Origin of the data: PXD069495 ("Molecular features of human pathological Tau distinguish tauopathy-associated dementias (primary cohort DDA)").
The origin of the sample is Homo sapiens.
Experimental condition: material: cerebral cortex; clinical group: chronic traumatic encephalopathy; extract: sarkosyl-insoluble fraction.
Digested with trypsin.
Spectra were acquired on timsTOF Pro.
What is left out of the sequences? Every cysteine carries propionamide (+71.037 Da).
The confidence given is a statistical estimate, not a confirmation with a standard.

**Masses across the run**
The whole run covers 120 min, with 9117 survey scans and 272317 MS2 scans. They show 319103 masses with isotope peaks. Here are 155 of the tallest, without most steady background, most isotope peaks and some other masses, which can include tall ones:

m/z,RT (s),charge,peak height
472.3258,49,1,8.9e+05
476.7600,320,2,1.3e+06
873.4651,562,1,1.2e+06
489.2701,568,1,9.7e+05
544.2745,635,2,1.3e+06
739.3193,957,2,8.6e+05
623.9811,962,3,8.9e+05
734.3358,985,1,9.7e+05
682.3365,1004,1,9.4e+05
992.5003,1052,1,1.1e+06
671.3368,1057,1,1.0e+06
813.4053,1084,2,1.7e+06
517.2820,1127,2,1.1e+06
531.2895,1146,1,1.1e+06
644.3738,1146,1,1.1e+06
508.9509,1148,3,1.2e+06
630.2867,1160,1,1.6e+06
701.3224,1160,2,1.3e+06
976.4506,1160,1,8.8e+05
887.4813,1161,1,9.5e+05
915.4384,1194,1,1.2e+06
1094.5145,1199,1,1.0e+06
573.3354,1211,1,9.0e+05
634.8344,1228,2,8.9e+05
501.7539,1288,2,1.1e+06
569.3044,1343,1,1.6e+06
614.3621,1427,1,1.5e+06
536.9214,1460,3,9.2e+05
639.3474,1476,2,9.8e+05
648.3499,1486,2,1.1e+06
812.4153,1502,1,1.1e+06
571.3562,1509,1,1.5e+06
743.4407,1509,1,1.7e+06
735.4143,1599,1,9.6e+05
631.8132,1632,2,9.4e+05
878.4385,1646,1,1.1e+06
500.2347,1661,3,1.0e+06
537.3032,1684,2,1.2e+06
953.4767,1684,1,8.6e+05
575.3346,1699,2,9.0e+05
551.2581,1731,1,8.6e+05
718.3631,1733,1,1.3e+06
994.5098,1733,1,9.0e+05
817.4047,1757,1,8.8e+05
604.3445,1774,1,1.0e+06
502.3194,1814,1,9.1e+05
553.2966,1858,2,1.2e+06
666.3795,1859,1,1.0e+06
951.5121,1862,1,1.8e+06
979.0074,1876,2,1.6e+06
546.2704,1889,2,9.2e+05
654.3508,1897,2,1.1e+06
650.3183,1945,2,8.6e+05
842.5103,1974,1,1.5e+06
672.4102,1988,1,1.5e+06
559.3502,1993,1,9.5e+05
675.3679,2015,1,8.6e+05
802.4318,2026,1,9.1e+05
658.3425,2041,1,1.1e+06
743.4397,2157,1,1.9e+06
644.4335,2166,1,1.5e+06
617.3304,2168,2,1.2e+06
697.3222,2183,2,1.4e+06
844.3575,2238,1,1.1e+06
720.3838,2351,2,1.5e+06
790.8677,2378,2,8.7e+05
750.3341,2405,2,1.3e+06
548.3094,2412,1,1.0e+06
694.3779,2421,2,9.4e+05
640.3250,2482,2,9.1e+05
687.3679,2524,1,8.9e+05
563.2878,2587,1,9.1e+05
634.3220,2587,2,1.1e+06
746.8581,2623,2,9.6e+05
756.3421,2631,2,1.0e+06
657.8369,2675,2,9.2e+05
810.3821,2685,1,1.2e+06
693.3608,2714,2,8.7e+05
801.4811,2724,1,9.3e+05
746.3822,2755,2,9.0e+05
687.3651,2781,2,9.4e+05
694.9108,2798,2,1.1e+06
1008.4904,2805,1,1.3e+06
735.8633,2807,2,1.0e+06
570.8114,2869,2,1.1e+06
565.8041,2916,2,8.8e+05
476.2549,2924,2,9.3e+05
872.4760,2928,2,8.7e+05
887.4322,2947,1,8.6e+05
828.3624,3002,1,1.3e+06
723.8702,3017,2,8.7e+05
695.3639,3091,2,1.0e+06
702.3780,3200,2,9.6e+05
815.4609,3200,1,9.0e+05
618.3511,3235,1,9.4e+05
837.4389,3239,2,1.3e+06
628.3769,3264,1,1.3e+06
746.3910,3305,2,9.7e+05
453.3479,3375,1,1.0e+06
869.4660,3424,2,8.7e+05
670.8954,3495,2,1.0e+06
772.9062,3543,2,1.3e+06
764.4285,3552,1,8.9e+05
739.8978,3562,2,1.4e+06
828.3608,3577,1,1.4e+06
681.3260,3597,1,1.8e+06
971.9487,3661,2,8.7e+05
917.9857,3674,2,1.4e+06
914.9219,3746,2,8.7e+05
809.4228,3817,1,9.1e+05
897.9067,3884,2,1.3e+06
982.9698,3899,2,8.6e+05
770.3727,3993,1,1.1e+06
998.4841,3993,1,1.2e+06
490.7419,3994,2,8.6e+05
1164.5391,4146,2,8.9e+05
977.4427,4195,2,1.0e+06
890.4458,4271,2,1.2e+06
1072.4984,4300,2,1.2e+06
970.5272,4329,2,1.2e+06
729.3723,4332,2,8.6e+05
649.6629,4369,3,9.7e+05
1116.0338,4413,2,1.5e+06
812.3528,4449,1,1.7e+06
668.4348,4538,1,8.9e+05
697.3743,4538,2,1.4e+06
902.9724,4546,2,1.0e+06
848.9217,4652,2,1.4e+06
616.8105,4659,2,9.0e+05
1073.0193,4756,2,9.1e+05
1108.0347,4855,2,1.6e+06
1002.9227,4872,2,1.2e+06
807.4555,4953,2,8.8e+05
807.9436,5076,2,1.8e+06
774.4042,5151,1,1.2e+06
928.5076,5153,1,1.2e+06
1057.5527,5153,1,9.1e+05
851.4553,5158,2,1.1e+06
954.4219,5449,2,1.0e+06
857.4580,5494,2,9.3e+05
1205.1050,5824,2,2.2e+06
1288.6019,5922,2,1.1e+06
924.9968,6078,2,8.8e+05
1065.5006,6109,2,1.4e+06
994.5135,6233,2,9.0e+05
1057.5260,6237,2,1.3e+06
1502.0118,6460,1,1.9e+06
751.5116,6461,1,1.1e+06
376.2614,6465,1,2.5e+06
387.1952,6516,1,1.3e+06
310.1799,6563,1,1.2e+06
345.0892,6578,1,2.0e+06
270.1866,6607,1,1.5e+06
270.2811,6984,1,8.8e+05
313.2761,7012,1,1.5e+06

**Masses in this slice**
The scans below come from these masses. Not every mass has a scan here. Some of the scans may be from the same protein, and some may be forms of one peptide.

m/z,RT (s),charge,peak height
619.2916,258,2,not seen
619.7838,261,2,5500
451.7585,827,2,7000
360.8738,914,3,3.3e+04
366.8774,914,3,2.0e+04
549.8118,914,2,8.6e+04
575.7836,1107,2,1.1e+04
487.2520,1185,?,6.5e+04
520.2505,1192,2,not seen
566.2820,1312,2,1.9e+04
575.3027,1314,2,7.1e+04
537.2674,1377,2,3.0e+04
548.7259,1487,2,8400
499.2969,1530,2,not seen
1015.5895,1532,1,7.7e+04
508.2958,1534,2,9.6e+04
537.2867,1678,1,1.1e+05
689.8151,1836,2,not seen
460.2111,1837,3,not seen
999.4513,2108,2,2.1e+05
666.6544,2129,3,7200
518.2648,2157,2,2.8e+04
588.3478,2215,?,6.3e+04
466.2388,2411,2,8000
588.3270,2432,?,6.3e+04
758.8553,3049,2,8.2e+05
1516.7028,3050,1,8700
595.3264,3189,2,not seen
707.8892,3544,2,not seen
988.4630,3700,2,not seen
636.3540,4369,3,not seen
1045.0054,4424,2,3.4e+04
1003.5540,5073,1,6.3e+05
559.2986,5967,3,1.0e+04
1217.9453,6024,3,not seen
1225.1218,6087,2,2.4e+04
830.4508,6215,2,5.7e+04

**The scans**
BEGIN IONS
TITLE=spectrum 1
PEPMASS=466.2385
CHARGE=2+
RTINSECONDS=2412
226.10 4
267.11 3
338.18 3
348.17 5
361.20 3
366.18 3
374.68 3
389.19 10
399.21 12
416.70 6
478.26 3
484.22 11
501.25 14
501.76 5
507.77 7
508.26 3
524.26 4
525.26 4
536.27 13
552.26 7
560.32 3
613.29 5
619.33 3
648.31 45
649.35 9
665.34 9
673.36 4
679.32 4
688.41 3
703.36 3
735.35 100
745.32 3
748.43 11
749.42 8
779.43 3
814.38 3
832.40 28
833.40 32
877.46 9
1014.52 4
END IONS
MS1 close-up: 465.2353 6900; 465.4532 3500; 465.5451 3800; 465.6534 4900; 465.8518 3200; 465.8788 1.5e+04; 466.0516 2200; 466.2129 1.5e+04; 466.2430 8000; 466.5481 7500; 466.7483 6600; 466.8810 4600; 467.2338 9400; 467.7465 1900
Ion assignments:
338.18	y2
416.70	y6^2+
484.22	y3-17
501.25	y3
648.31	y4
735.35	y5
814.38	y6-18
832.40	y6
Proposed peptides:
1. VPSFYYR	0.99
Protein: Arf-GAP with dual PH domain-containing protein 1 (ADAP1, O75689)

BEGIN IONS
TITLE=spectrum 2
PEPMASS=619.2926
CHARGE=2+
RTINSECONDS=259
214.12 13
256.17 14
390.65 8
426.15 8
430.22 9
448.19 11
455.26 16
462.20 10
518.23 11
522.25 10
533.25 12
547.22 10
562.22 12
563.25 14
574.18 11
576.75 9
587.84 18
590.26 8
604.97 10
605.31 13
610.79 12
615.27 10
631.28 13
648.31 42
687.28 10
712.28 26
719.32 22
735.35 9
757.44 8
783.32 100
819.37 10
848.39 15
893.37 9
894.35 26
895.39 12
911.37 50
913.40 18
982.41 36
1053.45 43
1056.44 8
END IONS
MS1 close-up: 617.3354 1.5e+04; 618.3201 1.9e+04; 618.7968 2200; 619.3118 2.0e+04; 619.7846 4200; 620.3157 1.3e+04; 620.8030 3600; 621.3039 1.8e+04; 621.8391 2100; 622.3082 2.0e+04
Ion assignments:
256.17	b3
455.26	b5
518.23	y10-18^2+
533.25	y5-64
610.79	parent-17^2+
712.28	y6
719.32	y7-64
783.32	y7
893.37	y8-18
894.35	y8-17
911.37	y8
982.41	y9
1053.45	y10
Proposed peptides:
1. LAAAQADM(+15.99)ESSK	0.90
Protein: Guanylate kinase (GUK1, Q16774)

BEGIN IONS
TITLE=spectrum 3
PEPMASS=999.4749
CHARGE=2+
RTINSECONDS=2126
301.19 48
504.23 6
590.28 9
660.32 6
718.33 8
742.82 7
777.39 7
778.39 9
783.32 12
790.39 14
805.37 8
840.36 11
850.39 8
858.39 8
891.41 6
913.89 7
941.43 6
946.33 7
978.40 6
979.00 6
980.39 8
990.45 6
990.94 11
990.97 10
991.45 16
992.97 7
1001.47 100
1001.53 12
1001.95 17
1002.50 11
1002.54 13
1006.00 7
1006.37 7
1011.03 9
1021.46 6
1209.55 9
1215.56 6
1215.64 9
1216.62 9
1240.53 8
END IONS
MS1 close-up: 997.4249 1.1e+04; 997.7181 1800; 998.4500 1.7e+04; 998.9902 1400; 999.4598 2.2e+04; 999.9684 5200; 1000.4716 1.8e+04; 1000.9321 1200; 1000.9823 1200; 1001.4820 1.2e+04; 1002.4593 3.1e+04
Ion assignments:
301.19	y3
590.28	y6
777.39	y16^2+
783.32	b7
790.39	y8
840.36	b8
980.39	b10-18
990.97	parent-17^2+
1215.64	y13
Proposed peptides:
1. ISEDSNHGSAPLSLSSDPGK	0.90
Protein: 1-phosphatidylinositol 4,5-bisphosphate phosphodiesterase beta-1 (PLCB1, Q9NQ66)

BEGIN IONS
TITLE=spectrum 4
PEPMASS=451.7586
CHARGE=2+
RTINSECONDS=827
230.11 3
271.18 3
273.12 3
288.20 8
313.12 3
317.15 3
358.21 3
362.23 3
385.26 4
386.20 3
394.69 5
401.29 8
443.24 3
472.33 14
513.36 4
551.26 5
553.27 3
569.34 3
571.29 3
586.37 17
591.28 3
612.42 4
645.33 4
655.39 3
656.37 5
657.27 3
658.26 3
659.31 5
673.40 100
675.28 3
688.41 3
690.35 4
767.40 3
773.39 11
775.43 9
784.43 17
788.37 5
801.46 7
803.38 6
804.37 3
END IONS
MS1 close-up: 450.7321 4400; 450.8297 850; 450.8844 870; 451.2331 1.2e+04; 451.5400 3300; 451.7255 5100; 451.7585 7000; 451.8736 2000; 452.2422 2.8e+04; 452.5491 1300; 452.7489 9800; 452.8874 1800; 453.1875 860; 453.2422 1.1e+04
Ion assignments:
230.11	b2
271.18	y2-17
288.20	y2
317.15	b3
386.20	internal SNAI
401.29	y3
443.24	parent-17^2+
472.33	y4
569.34	y5-17
586.37	y5
655.39	y6-18
656.37	y6-17
673.40	y6
784.43	y7-17
801.46	y7
Proposed peptides:
1. TQSNAILR	0.99
Protein: Glutathione S-transferase Mu 3 (GSTM3, P21266) (or a close relative)

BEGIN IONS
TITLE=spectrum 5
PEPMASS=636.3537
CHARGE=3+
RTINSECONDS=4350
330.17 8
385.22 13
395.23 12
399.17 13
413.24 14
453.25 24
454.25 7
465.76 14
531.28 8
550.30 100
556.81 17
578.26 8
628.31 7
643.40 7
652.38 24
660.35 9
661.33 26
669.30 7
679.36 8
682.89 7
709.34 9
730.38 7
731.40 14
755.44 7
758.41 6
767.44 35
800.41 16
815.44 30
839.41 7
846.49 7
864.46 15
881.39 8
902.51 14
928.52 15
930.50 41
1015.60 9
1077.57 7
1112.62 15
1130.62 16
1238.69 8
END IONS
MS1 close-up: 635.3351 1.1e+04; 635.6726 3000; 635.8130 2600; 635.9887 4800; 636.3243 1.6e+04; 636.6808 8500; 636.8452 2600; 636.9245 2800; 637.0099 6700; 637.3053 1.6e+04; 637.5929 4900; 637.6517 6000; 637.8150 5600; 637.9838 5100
Ion assignments:
330.17	internal TDL
385.22	internal DLR
395.23	internal PPSL
453.25	y4
465.76	b8^2+
550.30	y5
556.81	b10-18^2+
660.35	y6-18
661.33	y6-17
767.44	b7
864.46	y8
902.51	a8
930.50	b8
1112.62	b10-18
1130.62	b10
Proposed peptides:
1. ATDLRPIYISVQPPSLH	0.90
Protein: Guanylate kinase (GUK1, Q16774)

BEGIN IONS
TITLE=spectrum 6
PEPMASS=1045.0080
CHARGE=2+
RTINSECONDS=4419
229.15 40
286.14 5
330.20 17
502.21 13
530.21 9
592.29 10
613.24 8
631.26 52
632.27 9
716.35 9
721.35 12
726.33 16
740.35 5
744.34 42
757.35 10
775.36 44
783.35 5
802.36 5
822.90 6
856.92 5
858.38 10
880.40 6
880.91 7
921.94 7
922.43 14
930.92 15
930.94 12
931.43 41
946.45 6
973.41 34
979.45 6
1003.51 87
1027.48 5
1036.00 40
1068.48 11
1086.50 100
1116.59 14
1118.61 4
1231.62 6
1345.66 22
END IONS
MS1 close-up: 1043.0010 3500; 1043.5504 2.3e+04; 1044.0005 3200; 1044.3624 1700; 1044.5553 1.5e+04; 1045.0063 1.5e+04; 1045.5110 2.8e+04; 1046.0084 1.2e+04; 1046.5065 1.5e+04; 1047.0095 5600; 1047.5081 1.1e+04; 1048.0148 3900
Ion assignments:
229.15	y2
286.14	b3
330.20	y3
502.21	b5
530.21	internal PSSEE
592.29	y5
613.24	b6-18
631.26	b6
716.35	a7
721.35	y6
726.33	b7-18
740.35	b15-18^2+
744.34	b7
783.35	b8-18
822.90	b16^2+
858.38	b9
880.40	b17^2+
880.91	b17^2+ isotope
922.43	b18-17^2+
930.92	b18^2+
973.41	b10
979.45	b19^2+
1003.51	y9
1036.00	parent-18^2+
1068.48	b11-18
1086.50	b11
1116.59	y10
1231.62	y11
1345.66	y13
Proposed peptides:
1. TPSSEELGGDIPGKEFDTPL	0.99
Protein: 1-phosphatidylinositol 4,5-bisphosphate phosphodiesterase beta-1 (PLCB1, Q9NQ66)

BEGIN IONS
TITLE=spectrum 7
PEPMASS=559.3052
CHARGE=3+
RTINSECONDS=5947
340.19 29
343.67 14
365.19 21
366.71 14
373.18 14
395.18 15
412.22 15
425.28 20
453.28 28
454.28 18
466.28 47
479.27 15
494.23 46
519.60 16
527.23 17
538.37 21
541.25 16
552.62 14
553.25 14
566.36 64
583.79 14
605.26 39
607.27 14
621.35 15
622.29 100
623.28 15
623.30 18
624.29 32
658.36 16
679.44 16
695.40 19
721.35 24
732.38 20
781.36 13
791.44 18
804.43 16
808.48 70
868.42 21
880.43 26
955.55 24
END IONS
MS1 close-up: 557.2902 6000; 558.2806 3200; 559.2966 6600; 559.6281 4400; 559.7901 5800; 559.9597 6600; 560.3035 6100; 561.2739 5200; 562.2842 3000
Ion assignments:
340.19	internal PLE
365.19	y3
494.23	y4
566.36	b5
605.26	y5-17
622.29	y5
679.44	b6
695.40	internal PLEILE
721.35	y6
804.43	y7-64
808.48	b7
868.42	y7
955.55	b8
Proposed peptides:
1. LPLEILEFVQEAM(+15.99)K	0.99
Protein: 1-phosphatidylinositol 4,5-bisphosphate phosphodiesterase beta-1 (PLCB1, Q9NQ66)

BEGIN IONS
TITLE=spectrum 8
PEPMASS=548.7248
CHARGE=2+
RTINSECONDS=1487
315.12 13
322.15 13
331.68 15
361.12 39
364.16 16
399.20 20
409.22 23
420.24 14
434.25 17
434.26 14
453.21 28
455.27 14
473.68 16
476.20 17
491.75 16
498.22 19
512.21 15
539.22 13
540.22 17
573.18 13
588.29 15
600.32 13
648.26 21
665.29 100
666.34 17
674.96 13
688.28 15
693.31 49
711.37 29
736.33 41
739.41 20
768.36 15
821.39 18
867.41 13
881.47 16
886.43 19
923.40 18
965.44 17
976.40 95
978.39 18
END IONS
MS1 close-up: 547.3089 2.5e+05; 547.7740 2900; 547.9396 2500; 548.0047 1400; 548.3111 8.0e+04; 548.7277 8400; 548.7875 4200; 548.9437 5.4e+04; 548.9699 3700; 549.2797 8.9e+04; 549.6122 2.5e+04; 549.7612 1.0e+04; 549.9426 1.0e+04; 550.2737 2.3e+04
Ion assignments:
361.12	b3
453.21	y3
540.22	parent-17^2+
648.26	y5-17
665.29	y5
736.33	y6
Proposed peptides:
1. CGEAPDYDR	0.55
Protein: Glutathione S-transferase Mu 3 (GSTM3, P21266), if the peptide is right

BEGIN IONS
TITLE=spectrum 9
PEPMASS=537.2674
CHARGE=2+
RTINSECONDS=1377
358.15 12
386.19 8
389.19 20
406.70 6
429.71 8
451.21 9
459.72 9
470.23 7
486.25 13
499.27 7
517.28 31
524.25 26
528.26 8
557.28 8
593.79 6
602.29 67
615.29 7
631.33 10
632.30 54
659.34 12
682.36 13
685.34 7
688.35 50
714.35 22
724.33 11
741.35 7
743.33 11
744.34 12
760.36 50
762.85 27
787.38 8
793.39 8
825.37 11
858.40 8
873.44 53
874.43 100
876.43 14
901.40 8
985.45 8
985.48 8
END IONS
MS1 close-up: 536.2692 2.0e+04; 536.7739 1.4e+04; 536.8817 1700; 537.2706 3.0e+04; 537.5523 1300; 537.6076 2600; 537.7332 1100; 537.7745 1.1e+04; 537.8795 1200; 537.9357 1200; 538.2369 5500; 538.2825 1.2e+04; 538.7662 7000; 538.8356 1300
Ion assignments:
358.15	internal WGN
386.19	b3
389.19	y3
486.25	internal WGNK
499.27	y4-18
517.28	y4
528.26	parent-18^2+
631.33	y5
685.34	b6
688.35	y6
874.43	y7
985.45	y8-17
Proposed peptides:
1. AQWGNKPVC	0.99
Protein: Glutathione S-transferase Mu 3 (GSTM3, P21266)

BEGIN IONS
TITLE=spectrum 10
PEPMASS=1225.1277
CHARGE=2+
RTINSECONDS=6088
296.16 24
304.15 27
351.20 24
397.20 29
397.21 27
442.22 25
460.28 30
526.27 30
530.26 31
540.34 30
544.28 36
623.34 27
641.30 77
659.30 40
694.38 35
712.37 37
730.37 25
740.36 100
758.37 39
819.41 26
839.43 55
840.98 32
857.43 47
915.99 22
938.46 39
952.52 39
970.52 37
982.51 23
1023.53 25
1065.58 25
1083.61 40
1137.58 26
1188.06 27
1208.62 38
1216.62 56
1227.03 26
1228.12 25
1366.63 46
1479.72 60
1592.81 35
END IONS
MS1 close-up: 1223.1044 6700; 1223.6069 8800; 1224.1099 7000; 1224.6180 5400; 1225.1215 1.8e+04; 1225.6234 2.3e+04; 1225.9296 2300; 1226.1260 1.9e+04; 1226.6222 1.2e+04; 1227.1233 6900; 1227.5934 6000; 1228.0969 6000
Ion assignments:
397.21	b4
460.28	y4
526.27	b5-18
544.28	b5
623.34	y5
641.30	b6-18
659.30	b6
694.38	y6
740.36	y13^2+
758.37	b7
839.43	b8-18
857.43	b8
952.52	b9-18
970.52	b9
1065.58	b10-18
1083.61	b10
1137.58	y10
1216.62	parent-17^2+
1366.63	y12
1479.72	y13
1592.81	y14
Proposed peptides:
1. EPGLFDVVIINDSLDQAYAELK	0.99
Protein: Guanylate kinase (GUK1, Q16774)

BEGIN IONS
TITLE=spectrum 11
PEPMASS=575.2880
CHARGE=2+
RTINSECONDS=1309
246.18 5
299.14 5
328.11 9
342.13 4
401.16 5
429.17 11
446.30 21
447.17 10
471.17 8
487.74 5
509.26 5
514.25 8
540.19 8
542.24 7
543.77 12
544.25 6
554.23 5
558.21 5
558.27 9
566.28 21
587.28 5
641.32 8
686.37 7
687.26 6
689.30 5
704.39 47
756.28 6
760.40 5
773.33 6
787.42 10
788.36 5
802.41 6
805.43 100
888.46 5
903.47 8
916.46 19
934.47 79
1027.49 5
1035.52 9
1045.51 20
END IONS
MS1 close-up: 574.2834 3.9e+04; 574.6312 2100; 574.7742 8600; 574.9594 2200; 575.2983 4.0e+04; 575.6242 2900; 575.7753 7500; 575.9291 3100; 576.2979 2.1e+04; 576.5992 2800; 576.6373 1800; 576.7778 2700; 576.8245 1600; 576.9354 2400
Ion assignments:
246.18	y2
328.11	b3-17
429.17	b4-17
446.30	y4
447.17	internal TEES
509.26	y9-18^2+
558.21	b5-17
566.28	parent-18^2+
686.37	y6-18
687.26	b6-17
704.39	y6
787.42	y7-18
805.43	y7
916.46	y8-18
934.47	y8
1035.52	y9
Proposed peptides:
1. NTETEESLVK	0.99
Protein: Guanylate kinase (GUK1, Q16774)

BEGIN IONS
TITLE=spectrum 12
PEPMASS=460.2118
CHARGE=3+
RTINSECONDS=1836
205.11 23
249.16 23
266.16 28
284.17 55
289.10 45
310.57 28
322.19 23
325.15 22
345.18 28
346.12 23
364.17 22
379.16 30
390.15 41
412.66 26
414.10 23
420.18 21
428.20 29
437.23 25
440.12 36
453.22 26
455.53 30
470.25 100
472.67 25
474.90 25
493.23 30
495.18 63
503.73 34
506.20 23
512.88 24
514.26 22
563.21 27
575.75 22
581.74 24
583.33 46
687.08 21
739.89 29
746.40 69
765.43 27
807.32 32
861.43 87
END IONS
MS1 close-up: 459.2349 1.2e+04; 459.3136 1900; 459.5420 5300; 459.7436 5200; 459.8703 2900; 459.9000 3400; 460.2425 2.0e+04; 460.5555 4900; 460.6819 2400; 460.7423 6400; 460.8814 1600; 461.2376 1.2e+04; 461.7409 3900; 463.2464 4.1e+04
Ion assignments:
266.16	y2-18
284.17	y2
289.10	b2
390.15	b3
453.22	y3-17
470.25	y3
583.33	y4
746.40	y5
861.43	y6
Proposed peptides:
1. CNTQDYIWHK	0.99
Protein: Chondroitin sulfate proteoglycan 5 (CSPG5, O95196)

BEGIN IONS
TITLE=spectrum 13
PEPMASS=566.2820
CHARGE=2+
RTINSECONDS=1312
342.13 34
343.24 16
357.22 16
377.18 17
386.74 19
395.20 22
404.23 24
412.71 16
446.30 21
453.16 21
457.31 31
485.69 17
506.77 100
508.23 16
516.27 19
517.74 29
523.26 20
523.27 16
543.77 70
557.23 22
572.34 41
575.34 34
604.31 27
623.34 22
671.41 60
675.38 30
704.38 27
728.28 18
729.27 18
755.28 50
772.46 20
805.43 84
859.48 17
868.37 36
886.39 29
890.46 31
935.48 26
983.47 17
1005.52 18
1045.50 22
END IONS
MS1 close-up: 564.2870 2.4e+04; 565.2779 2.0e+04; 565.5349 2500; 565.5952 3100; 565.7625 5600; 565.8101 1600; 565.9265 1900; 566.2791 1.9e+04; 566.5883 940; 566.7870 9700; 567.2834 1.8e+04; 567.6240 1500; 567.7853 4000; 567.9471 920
Relative to scan 11, the neutral mass is about 18.01 Da lighter. Shared peaks include scan 11's y4, y6 and y7.
Ion assignments:
446.30	y4
557.23	b5
575.34	y5
704.38	y6
755.28	b7-18
805.43	y7
868.37	b8-18
886.39	b8
Proposed peptides:
1. NT(-18.01)ETEESLVK	0.65
2. NTE(-18.01)TEESLVK	0.25
Protein: Guanylate kinase (GUK1, Q16774)

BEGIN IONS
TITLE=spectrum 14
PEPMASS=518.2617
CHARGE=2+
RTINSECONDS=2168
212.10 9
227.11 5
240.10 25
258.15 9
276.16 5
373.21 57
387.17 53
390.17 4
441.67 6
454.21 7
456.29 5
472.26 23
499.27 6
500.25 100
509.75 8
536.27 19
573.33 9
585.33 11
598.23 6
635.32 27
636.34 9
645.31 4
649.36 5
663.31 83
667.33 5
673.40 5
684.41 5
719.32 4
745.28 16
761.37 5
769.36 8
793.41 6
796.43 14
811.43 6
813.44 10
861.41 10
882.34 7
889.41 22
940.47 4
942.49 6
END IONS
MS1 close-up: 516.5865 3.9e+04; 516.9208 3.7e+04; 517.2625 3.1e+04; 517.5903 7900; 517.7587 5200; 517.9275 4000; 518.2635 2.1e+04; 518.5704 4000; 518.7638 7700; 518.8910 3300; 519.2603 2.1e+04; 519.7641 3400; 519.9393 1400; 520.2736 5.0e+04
Ion assignments:
212.10	a2
240.10	b2
258.15	y2-18
276.16	y2
373.21	y3
387.17	b3
472.26	a4
500.25	b4
509.75	parent-17^2+
536.27	y4
635.32	a5
645.31	b5-18
649.36	y5
663.31	b5
796.43	y6
861.41	a7
889.41	b7
Proposed peptides:
1. QE(-18.01)FIYPEK	0.85
Protein: Arf-GAP with dual PH domain-containing protein 1 (ADAP1, O75689)

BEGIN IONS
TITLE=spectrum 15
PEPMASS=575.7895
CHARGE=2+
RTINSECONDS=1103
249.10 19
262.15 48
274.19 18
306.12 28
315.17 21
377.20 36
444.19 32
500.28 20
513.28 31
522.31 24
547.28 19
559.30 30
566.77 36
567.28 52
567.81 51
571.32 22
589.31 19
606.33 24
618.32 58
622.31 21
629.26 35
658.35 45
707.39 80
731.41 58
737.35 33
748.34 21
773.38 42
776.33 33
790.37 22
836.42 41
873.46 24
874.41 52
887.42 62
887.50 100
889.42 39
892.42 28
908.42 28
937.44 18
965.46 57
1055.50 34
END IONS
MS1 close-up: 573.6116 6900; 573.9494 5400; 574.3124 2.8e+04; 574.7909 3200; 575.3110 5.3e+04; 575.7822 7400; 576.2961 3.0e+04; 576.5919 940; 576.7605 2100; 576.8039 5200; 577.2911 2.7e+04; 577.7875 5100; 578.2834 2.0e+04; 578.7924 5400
Ion assignments:
262.15	y2
444.19	b4
522.31	y4
547.28	y9^2+
566.77	parent-18^2+
567.28	parent-17^2+
629.26	b6
707.39	y6
748.34	a7
776.33	b7
889.42	b8
937.44	y8
Proposed peptides:
1. GRDN(+0.98)GQFLSR	0.98
Protein: Arf-GAP with dual PH domain-containing protein 1 (ADAP1, O75689)

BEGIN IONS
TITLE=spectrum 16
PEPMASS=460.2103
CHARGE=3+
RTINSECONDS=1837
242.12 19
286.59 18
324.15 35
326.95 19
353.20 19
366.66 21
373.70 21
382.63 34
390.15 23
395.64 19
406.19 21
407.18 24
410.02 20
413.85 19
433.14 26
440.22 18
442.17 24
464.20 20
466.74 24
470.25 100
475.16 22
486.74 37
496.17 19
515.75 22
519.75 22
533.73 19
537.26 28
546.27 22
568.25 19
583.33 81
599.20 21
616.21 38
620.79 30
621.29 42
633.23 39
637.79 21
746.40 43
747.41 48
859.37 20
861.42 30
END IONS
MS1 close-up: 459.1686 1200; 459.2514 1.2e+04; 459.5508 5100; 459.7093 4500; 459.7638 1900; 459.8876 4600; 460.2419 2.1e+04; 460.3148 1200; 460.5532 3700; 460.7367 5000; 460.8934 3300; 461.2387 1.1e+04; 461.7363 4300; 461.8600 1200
The same precursor as scan 12 and at about the same time. Shared peaks include scan 12's b3, y3, y4, y5 and y6.
Ion assignments:
373.70	y5^2+
390.15	b3
470.25	y3
486.74	y7-17^2+
537.26	y8-17^2+
583.33	y4
616.21	b5-17
633.23	b5
746.40	y5
861.42	y6
Proposed peptides:
1. CNTQDYIWHK	0.99
Protein: Chondroitin sulfate proteoglycan 5 (CSPG5, O95196)

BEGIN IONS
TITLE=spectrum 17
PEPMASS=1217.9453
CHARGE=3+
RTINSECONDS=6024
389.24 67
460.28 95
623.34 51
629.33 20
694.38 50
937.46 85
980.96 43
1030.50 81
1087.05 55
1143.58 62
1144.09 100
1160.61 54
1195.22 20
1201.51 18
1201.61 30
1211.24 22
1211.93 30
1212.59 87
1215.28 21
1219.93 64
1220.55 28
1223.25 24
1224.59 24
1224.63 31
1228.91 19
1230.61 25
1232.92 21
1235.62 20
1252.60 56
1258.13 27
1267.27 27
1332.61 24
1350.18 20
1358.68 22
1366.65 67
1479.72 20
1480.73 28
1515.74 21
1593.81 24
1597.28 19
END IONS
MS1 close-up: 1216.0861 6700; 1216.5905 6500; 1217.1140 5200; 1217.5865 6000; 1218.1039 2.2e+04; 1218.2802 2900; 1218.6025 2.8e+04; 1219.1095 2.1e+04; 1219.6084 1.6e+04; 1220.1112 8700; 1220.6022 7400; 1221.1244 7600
Against scan 10, this peptide measures about 1202.57 Da heavier. Recurring here: that scan's y4, y5, y6, y12 and y13.
Ion assignments:
389.24	y3
460.28	y4
623.34	y5
629.33	internal PGLFDV
694.38	y6
937.46	y8
980.96	b19^2+
1030.50	b20^2+
1087.05	b21^2+
1143.58	b22^2+
1144.09	b22^2+ isotope
1160.61	y21^2+
1211.93	parent-18^3+
1252.60	y11
1258.13	b24^2+
1332.61	b13
1366.65	y12
1479.72	y13
1480.73	y13 isotope
Proposed peptides:
1. LAAAQADMESSKEPGLFDVVIINDSLDQAYAELK	0.90
Protein: Guanylate kinase (GUK1, Q16774)

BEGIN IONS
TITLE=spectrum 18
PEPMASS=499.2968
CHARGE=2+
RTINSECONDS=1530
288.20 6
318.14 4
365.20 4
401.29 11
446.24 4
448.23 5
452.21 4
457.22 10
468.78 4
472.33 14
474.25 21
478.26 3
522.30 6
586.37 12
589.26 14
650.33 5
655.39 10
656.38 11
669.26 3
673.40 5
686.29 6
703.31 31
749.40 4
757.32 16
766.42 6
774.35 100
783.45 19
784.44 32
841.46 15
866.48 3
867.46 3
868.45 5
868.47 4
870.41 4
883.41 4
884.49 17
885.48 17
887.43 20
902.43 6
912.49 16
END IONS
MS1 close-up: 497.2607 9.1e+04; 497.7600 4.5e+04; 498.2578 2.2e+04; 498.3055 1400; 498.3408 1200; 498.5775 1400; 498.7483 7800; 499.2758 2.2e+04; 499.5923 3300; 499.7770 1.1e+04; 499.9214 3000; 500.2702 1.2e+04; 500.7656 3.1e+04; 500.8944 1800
Compared with scan 4, the neutral mass is about 95.08 Da heavier. The peaks in common include scan 4's y2, y3, y4, y5 and y6.
Ion assignments:
288.20	y2
401.29	y3
472.33	y4
586.37	y5
655.39	y6-18
656.38	y6-17
673.40	y6
783.45	y7-18
784.44	y7-17
866.48	y8-18
867.46	y8-17
884.49	y8
Proposed peptides:
1. IT(-18.01)QSNAILR	0.60
2. ITQS(-18.01)NAILR	0.20
Protein: Glutathione S-transferase Mu 3 (GSTM3, P21266) (or a close relative), if the peptide is right

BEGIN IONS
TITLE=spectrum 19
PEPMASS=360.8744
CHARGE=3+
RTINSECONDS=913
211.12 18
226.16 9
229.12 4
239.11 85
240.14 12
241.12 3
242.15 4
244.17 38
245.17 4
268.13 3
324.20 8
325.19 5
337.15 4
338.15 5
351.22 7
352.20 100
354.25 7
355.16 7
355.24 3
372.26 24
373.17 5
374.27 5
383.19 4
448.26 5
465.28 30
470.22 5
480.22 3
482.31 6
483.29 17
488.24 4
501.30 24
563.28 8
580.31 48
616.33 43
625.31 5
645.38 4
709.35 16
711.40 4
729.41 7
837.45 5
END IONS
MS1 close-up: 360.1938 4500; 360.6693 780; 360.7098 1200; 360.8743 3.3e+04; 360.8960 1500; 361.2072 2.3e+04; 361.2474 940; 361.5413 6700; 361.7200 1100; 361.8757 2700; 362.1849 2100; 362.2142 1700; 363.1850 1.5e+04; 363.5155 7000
Ion assignments: none made
Proposed peptides: no peptide assigned

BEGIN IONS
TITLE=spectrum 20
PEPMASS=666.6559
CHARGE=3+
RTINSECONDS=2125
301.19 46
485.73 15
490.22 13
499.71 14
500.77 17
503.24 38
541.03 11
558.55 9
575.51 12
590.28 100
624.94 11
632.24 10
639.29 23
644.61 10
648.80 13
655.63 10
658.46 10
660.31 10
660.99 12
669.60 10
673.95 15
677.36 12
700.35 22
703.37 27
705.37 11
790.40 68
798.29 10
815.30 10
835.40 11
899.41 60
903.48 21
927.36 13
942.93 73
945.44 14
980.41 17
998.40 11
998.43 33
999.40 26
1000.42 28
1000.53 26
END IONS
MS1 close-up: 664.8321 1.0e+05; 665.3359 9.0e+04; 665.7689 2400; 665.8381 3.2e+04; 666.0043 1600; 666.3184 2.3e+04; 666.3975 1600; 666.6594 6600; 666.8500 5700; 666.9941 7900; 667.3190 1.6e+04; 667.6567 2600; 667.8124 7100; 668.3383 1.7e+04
Same neutral mass as scan 3, in a different charge state and at about the same time. The peaks in common include scan 3's y3, y6 and y8.
Ion assignments:
301.19	y3
499.71	b10^2+
500.77	y10^2+
503.24	y5
590.28	y6
639.29	b13-18^2+
660.99	parent-17^3+
703.37	y7
790.40	y8
899.41	y18^2+
903.48	y9
927.36	b9
942.93	y19^2+
980.41	b10-18
998.43	b10
1000.53	y10
Proposed peptides:
1. ISEDSNHGSAPLSLSSDPGK	0.99
Protein: 1-phosphatidylinositol 4,5-bisphosphate phosphodiesterase beta-1 (PLCB1, Q9NQ66)

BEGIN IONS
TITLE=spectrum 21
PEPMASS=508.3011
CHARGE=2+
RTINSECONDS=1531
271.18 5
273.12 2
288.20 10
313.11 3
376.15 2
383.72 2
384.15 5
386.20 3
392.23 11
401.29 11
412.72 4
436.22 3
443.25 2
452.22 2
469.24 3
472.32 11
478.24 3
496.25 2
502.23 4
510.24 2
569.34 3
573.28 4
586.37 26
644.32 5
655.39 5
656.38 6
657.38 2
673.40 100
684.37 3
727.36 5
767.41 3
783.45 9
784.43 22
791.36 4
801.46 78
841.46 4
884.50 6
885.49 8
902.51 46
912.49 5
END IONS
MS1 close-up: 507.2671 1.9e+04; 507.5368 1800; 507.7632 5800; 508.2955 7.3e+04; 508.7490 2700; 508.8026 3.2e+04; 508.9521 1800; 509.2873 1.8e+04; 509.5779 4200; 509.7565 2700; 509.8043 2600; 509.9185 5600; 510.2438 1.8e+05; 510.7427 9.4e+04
Compared with scan 4, this peptide measures about 113.09 Da heavier. Recurring here: scan 4's y2, y3, y4, y5, y6 and y7.
Ion assignments:
271.18	y2-17
273.12	internal SNA
288.20	y2
386.20	internal SNAI
392.23	y7-18^2+
401.29	y3
443.25	y8-17^2+
472.32	y4
569.34	y5-17
586.37	y5
655.39	y6-18
656.38	y6-17
673.40	y6
783.45	y7-18
784.43	y7-17
801.46	y7
884.50	y8-18
885.49	y8-17
902.51	y8
Proposed peptides:
1. ITQSNAILR	0.99
Protein: Glutathione S-transferase Mu 3 (GSTM3, P21266) (or a close relative)

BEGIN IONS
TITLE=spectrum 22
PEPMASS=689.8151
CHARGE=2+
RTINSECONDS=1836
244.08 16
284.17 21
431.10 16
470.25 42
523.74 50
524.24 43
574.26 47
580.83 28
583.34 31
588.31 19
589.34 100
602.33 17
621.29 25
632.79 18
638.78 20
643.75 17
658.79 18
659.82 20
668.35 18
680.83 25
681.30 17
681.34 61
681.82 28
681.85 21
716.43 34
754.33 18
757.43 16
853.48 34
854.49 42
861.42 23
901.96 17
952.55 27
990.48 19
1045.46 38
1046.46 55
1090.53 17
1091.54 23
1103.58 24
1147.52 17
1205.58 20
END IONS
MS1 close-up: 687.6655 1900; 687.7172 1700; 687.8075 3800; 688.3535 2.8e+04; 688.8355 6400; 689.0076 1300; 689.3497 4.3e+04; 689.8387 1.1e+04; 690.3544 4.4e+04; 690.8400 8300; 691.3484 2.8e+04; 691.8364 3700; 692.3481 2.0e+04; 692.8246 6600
The same neutral mass as scan 12, in a different charge state and at about the same time. The peaks in common include scan 12's y2, y3, y4 and y6.
Ion assignments:
284.17	y2
470.25	y3
583.34	y4
681.30	parent-17^2+
861.42	y6
1090.53	y8
1091.54	y8 isotope
Proposed peptides:
1. CNTQDYIWHK	0.90
Protein: Chondroitin sulfate proteoglycan 5 (CSPG5, O95196)

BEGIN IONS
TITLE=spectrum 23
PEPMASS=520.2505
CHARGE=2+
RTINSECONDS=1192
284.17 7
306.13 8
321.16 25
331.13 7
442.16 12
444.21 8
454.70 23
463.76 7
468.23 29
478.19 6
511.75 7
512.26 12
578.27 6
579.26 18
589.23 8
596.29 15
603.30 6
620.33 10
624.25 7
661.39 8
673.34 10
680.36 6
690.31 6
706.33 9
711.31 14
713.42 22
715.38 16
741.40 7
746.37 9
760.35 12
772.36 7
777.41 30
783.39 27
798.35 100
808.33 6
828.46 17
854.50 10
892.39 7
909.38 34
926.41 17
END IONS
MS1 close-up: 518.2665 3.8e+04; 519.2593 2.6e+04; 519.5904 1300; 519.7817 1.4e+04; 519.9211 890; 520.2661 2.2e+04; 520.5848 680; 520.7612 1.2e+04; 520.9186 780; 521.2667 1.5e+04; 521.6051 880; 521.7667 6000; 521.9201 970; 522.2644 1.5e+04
Ion assignments:
321.16	y2
444.21	b4
454.70	y7-18^2+
468.23	y3
478.19	internal SDQF
578.27	y4-18
579.26	y4-17
596.29	y4
711.31	y5
798.35	y6
909.38	y7-17
926.41	y7
Proposed peptides:
1. LQSDQFCK	0.99
Protein: Glutathione S-transferase Mu 3 (GSTM3, P21266)

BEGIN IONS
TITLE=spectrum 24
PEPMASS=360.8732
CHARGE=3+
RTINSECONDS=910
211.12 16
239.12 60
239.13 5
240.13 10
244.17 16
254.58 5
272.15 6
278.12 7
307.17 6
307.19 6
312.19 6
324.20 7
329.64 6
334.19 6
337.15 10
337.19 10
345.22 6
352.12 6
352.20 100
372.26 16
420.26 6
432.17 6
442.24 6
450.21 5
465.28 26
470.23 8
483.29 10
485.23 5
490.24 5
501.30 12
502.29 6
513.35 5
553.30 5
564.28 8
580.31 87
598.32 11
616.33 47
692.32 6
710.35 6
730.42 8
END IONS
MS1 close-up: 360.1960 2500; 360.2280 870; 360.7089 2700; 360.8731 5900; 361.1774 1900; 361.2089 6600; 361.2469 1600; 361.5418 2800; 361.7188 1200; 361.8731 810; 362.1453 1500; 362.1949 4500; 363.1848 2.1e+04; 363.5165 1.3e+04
Ion assignments: none made
Proposed peptides: no confident match

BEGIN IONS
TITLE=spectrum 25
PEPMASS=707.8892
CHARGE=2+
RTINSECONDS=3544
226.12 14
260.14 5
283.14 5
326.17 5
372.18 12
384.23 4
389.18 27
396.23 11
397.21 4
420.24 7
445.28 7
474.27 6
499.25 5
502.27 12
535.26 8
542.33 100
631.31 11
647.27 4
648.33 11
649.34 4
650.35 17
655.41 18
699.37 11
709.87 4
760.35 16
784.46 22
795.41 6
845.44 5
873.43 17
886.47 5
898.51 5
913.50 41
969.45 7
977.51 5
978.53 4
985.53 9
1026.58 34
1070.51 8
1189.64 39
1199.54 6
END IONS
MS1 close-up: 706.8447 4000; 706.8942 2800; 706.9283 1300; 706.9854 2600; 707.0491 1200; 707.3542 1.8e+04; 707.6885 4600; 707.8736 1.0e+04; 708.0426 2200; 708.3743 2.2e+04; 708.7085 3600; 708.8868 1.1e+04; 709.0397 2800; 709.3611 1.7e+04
Ion assignments:
226.12	b2
283.14	internal PGQ
389.18	b3
396.23	internal LPGQ
397.21	internal ELPG
445.28	y4
474.27	a4
502.27	b4
542.33	y5
631.31	b5
650.35	y11-18^2+
655.41	y6
699.37	parent-17^2+
760.35	b6
784.46	y7
845.44	a7
873.43	b7
913.50	y8
1026.58	y9
1189.64	y10
Proposed peptides:
1. PQYLEELPGQLK	0.99
Protein: Glutathione S-transferase Mu 3 (GSTM3, P21266)

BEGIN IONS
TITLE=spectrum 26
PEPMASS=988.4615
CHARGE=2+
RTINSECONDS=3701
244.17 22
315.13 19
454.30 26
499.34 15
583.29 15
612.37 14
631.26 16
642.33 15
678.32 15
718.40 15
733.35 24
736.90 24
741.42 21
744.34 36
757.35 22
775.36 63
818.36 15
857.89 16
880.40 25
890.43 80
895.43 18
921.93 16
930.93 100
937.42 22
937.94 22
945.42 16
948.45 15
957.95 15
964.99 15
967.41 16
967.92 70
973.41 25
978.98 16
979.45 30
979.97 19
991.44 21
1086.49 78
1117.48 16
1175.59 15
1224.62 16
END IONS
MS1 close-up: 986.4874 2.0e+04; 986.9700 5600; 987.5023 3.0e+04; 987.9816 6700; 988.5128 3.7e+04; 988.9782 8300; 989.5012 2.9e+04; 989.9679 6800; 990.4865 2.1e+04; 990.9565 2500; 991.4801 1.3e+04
Relative to scan 6, the neutral mass is about 113.09 Da lighter. The peaks in common include that scan's b6, b7, b10, b11, b17^2+ and b18^2+. Shifted by that mass: scan 6's y9 to 890.43 (y8 here).
Ion assignments:
631.26	b6
744.34	b7
775.36	y7-18
880.40	b17^2+
890.43	y8
921.93	b18-18^2+
930.93	b18^2+
937.94	y18^2+
945.42	a10
973.41	b10
979.45	parent-18^2+
1086.49	b11
Proposed peptides:
1. TPSSEELGGDIPGKEFDTP	0.80
Protein: 1-phosphatidylinositol 4,5-bisphosphate phosphodiesterase beta-1 (PLCB1, Q9NQ66), if the peptide is right

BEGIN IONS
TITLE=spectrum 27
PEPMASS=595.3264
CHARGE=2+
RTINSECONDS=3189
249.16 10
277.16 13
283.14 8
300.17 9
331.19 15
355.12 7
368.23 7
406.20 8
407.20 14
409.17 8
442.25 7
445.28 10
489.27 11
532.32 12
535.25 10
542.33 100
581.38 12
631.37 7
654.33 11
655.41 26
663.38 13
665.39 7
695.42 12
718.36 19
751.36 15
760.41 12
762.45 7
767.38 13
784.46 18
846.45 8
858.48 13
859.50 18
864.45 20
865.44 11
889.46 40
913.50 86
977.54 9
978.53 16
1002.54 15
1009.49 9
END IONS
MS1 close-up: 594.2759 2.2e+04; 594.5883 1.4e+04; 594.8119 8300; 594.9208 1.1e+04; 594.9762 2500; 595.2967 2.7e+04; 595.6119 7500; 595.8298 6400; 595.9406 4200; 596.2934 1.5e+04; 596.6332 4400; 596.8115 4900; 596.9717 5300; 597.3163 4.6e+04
Relative to scan 25, the neutral mass is about 225.13 Da lighter. Shared peaks include that scan's y4, y5, y6, y7 and y8.
Ion assignments:
249.16	a2
277.16	b2
283.14	internal PGQ
406.20	b3
445.28	y4
535.25	b4
542.33	y5
655.41	y6
784.46	y7
913.50	y8
Proposed peptides:
1. YLEELPGQLK	0.99
Protein: Glutathione S-transferase Mu 3 (GSTM3, P21266)

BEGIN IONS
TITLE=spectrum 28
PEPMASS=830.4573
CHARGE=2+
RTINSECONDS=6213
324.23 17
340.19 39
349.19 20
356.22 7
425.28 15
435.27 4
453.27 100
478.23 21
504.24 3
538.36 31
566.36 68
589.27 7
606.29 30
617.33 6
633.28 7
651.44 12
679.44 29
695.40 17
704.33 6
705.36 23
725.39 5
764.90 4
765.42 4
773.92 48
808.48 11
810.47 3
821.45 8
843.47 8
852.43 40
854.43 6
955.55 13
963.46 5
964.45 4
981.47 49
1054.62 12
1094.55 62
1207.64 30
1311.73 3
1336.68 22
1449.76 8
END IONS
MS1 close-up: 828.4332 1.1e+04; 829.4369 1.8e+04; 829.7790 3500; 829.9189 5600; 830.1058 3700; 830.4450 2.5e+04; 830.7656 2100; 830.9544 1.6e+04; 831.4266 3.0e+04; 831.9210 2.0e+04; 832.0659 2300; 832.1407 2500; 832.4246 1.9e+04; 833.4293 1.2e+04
Against scan 7, the neutral mass is about 15.99 Da lighter. The peaks in common include that scan's b5, b6, b7 and b8. Shifted by that mass: that scan's y3 to 349.19, y4 to 478.23, y5 to 606.29, y6 to 705.36, y7 to 852.43.
Ion assignments:
324.23	b3
340.19	internal PLE
349.19	y3
356.22	internal LEI
425.28	a4
453.27	b4
478.23	y4
504.24	internal EFVQ
538.36	a5
566.36	b5
589.27	y5-17
606.29	y5
651.44	a6
679.44	b6
695.40	internal PLEILE
705.36	y6
725.39	y12^2+
764.90	y13-18^2+
773.92	y13^2+
808.48	b7
821.45	parent-18^2+
852.43	y7
955.55	b8
963.46	y8-18
964.45	y8-17
981.47	y8
1054.62	b9
1094.55	y9
1207.64	y10
1311.73	b11
1336.68	y11
1449.76	y12
Proposed peptides:
1. LPLEILEFVQEAMK	0.99
Protein: 1-phosphatidylinositol 4,5-bisphosphate phosphodiesterase beta-1 (PLCB1, Q9NQ66)

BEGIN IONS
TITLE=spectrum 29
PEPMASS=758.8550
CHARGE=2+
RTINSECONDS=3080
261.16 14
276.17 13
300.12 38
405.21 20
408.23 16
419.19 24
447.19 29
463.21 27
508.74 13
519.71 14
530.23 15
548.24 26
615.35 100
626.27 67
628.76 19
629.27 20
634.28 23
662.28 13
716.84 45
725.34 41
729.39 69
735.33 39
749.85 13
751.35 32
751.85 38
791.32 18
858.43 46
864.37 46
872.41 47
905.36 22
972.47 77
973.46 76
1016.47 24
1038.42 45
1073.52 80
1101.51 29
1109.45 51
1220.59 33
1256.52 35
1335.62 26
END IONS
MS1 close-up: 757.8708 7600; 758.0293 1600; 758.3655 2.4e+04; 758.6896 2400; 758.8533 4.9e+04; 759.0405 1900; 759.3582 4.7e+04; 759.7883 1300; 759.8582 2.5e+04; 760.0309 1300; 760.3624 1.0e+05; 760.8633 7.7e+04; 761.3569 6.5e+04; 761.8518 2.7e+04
Ion assignments:
261.16	b2
408.23	b3
519.71	y8^2+
628.76	y10^2+
634.28	y5
735.33	y6
864.37	y7
1038.42	y8
1109.45	y9
1256.52	y10
Proposed peptides:
1. FLFACETESDQR	0.90
Protein: Arf-GAP with dual PH domain-containing protein 1 (ADAP1, O75689)

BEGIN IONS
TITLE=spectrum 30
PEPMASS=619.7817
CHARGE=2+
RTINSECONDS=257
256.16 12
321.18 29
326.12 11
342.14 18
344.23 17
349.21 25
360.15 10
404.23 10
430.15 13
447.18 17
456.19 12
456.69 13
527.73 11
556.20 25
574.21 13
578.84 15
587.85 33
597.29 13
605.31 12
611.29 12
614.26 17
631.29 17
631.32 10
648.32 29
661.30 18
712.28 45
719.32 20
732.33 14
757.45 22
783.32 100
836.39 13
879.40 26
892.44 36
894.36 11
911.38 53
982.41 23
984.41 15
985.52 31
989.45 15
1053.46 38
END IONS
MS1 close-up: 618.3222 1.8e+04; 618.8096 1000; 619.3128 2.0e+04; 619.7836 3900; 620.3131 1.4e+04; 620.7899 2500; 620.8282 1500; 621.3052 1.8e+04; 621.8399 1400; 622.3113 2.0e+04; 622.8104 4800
Ion assignments:
256.16	b3
321.18	y3
447.18	y8-18^2+
456.19	y8^2+
456.69	y8^2+ isotope
712.28	y6
719.32	y7-64
783.32	y7
894.36	y8-17
911.38	y8
982.41	y9
1053.46	y10
Proposed peptides:
1. LAAAQADM(+15.99)ESSK with an M+1 precursor	0.60
Protein: Guanylate kinase (GUK1, Q16774), if the peptide is right

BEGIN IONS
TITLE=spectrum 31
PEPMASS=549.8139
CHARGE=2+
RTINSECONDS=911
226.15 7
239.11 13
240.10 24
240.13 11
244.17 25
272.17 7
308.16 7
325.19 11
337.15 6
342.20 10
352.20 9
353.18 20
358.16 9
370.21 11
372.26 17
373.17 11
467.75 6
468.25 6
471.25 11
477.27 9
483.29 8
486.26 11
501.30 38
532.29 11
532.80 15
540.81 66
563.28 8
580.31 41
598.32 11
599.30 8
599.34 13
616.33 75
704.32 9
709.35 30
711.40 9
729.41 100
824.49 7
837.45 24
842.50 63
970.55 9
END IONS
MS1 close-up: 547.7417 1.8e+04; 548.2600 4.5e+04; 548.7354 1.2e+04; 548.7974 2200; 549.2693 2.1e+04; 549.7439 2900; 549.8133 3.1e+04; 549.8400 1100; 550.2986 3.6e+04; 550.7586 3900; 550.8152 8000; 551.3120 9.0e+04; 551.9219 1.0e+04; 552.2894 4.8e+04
Ion assignments:
226.15	y2-18
239.11	b2-18
240.10	b2-17
244.17	y2
342.20	internal ILD
352.20	b3-18
353.18	b3-17
370.21	b3
372.26	y3
373.17	internal DEK
467.75	b8-18^2+
468.25	b8-17^2+
471.25	internal ILDE
477.27	y8-17^2+
483.29	b4
486.26	internal LDEK
501.30	y4
540.81	parent-18^2+
580.31	b5-18
598.32	b5
599.30	y5-17
616.33	y5
709.35	b6-18
711.40	y6-18
729.41	y6
824.49	y7-18
837.45	b7-18
842.50	y7
970.55	y8
Proposed peptides:
1. QQILDEKPK	0.99
Protein: 1-phosphatidylinositol 4,5-bisphosphate phosphodiesterase beta-1 (PLCB1, Q9NQ66)

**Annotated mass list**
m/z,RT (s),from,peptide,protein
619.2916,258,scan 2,LAAAQADM(+15.99)ESSK,GUK1
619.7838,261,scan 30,LAAAQADM(+15.99)ESSK with an M+1 precursor (uncertain),"GUK1, if the peptide is right"
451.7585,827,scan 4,TQSNAILR,GSTM3 (or a close relative)
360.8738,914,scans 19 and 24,unlabelled,-
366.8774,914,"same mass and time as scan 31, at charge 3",QQILDEKPK,PLCB1
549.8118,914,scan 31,QQILDEKPK,PLCB1
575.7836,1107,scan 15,GRDN(+0.98)GQFLSR,ADAP1
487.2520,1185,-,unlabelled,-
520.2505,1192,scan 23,LQSDQFCK,GSTM3
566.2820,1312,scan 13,NT(-18.01)ETEESLVK (site uncertain),GUK1
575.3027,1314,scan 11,NTETEESLVK,GUK1
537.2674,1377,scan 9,AQWGNKPVC,GSTM3
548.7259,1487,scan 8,CGEAPDYDR (uncertain),"GSTM3, if the peptide is right"
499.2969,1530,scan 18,IT(-18.01)QSNAILR (uncertain),"GSTM3 (or a close relative), if the peptide is right"
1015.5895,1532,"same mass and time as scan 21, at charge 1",ITQSNAILR,GSTM3 (or a close relative)
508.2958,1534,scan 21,ITQSNAILR,GSTM3 (or a close relative)
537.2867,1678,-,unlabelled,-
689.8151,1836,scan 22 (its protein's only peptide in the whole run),CNTQDYIWHK,CSPG5 (rests on one peptide)
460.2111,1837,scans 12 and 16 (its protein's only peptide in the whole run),CNTQDYIWHK,CSPG5 (rests on one peptide)
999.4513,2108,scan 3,ISEDSNHGSAPLSLSSDPGK,PLCB1
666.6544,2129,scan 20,ISEDSNHGSAPLSLSSDPGK,PLCB1
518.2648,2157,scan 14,QE(-18.01)FIYPEK,ADAP1
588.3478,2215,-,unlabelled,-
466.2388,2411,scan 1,VPSFYYR,ADAP1
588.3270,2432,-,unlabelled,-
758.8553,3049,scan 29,FLFACETESDQR,ADAP1
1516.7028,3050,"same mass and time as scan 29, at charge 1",FLFACETESDQR,ADAP1
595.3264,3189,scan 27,YLEELPGQLK,GSTM3
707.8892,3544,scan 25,PQYLEELPGQLK,GSTM3
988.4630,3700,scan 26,TPSSEELGGDIPGKEFDTP (uncertain),"PLCB1, if the peptide is right"
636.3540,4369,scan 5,ATDLRPIYISVQPPSLH,GUK1
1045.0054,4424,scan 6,TPSSEELGGDIPGKEFDTPL,PLCB1
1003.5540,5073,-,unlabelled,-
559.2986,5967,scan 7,LPLEILEFVQEAM(+15.99)K,PLCB1
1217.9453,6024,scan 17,LAAAQADMESSKEPGLFDVVIINDSLDQAYAELK,GUK1
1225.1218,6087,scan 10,EPGLFDVVIINDSLDQAYAELK,GUK1
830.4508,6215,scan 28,LPLEILEFVQEAMK,PLCB1

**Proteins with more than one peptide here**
- Scans 1, 14, 15 and 29: 4 peptides of Arf-GAP with dual PH domain-containing protein 1 (ADAP1, O75689). These scans cover residues 89-95, 116-123, 140-149 and 334-345 of its 374 residues.
- Scans 2, 5, 10, 11, 13 and 17: 5 peptides of Guanylate kinase (GUK1, Q16774). These scans cover residues 112-128, 138-147 and 149-182 of its 197 residues. Scan 30 may belong here too.
- Scans 3, 6, 7, 20, 28 and 31: 4 peptides of 1-phosphatidylinositol 4,5-bisphosphate phosphodiesterase beta-1 (PLCB1, Q9NQ66). These scans cover residues 1133-1141, 1157-1170, 1173-1192 and 1197-1216 of its 1216 residues. Scan 26 may belong here too.
- Scans 4, 9, 21, 23, 25 and 27: 6 peptides of Glutathione S-transferase Mu 3 (GSTM3, P21266). These scans cover residues 74-82, 129-140, 202-209 and 217-225 of its 225 residues. 2 of the peptides could also come from a close relative. Scans 8 and 18 may belong here too.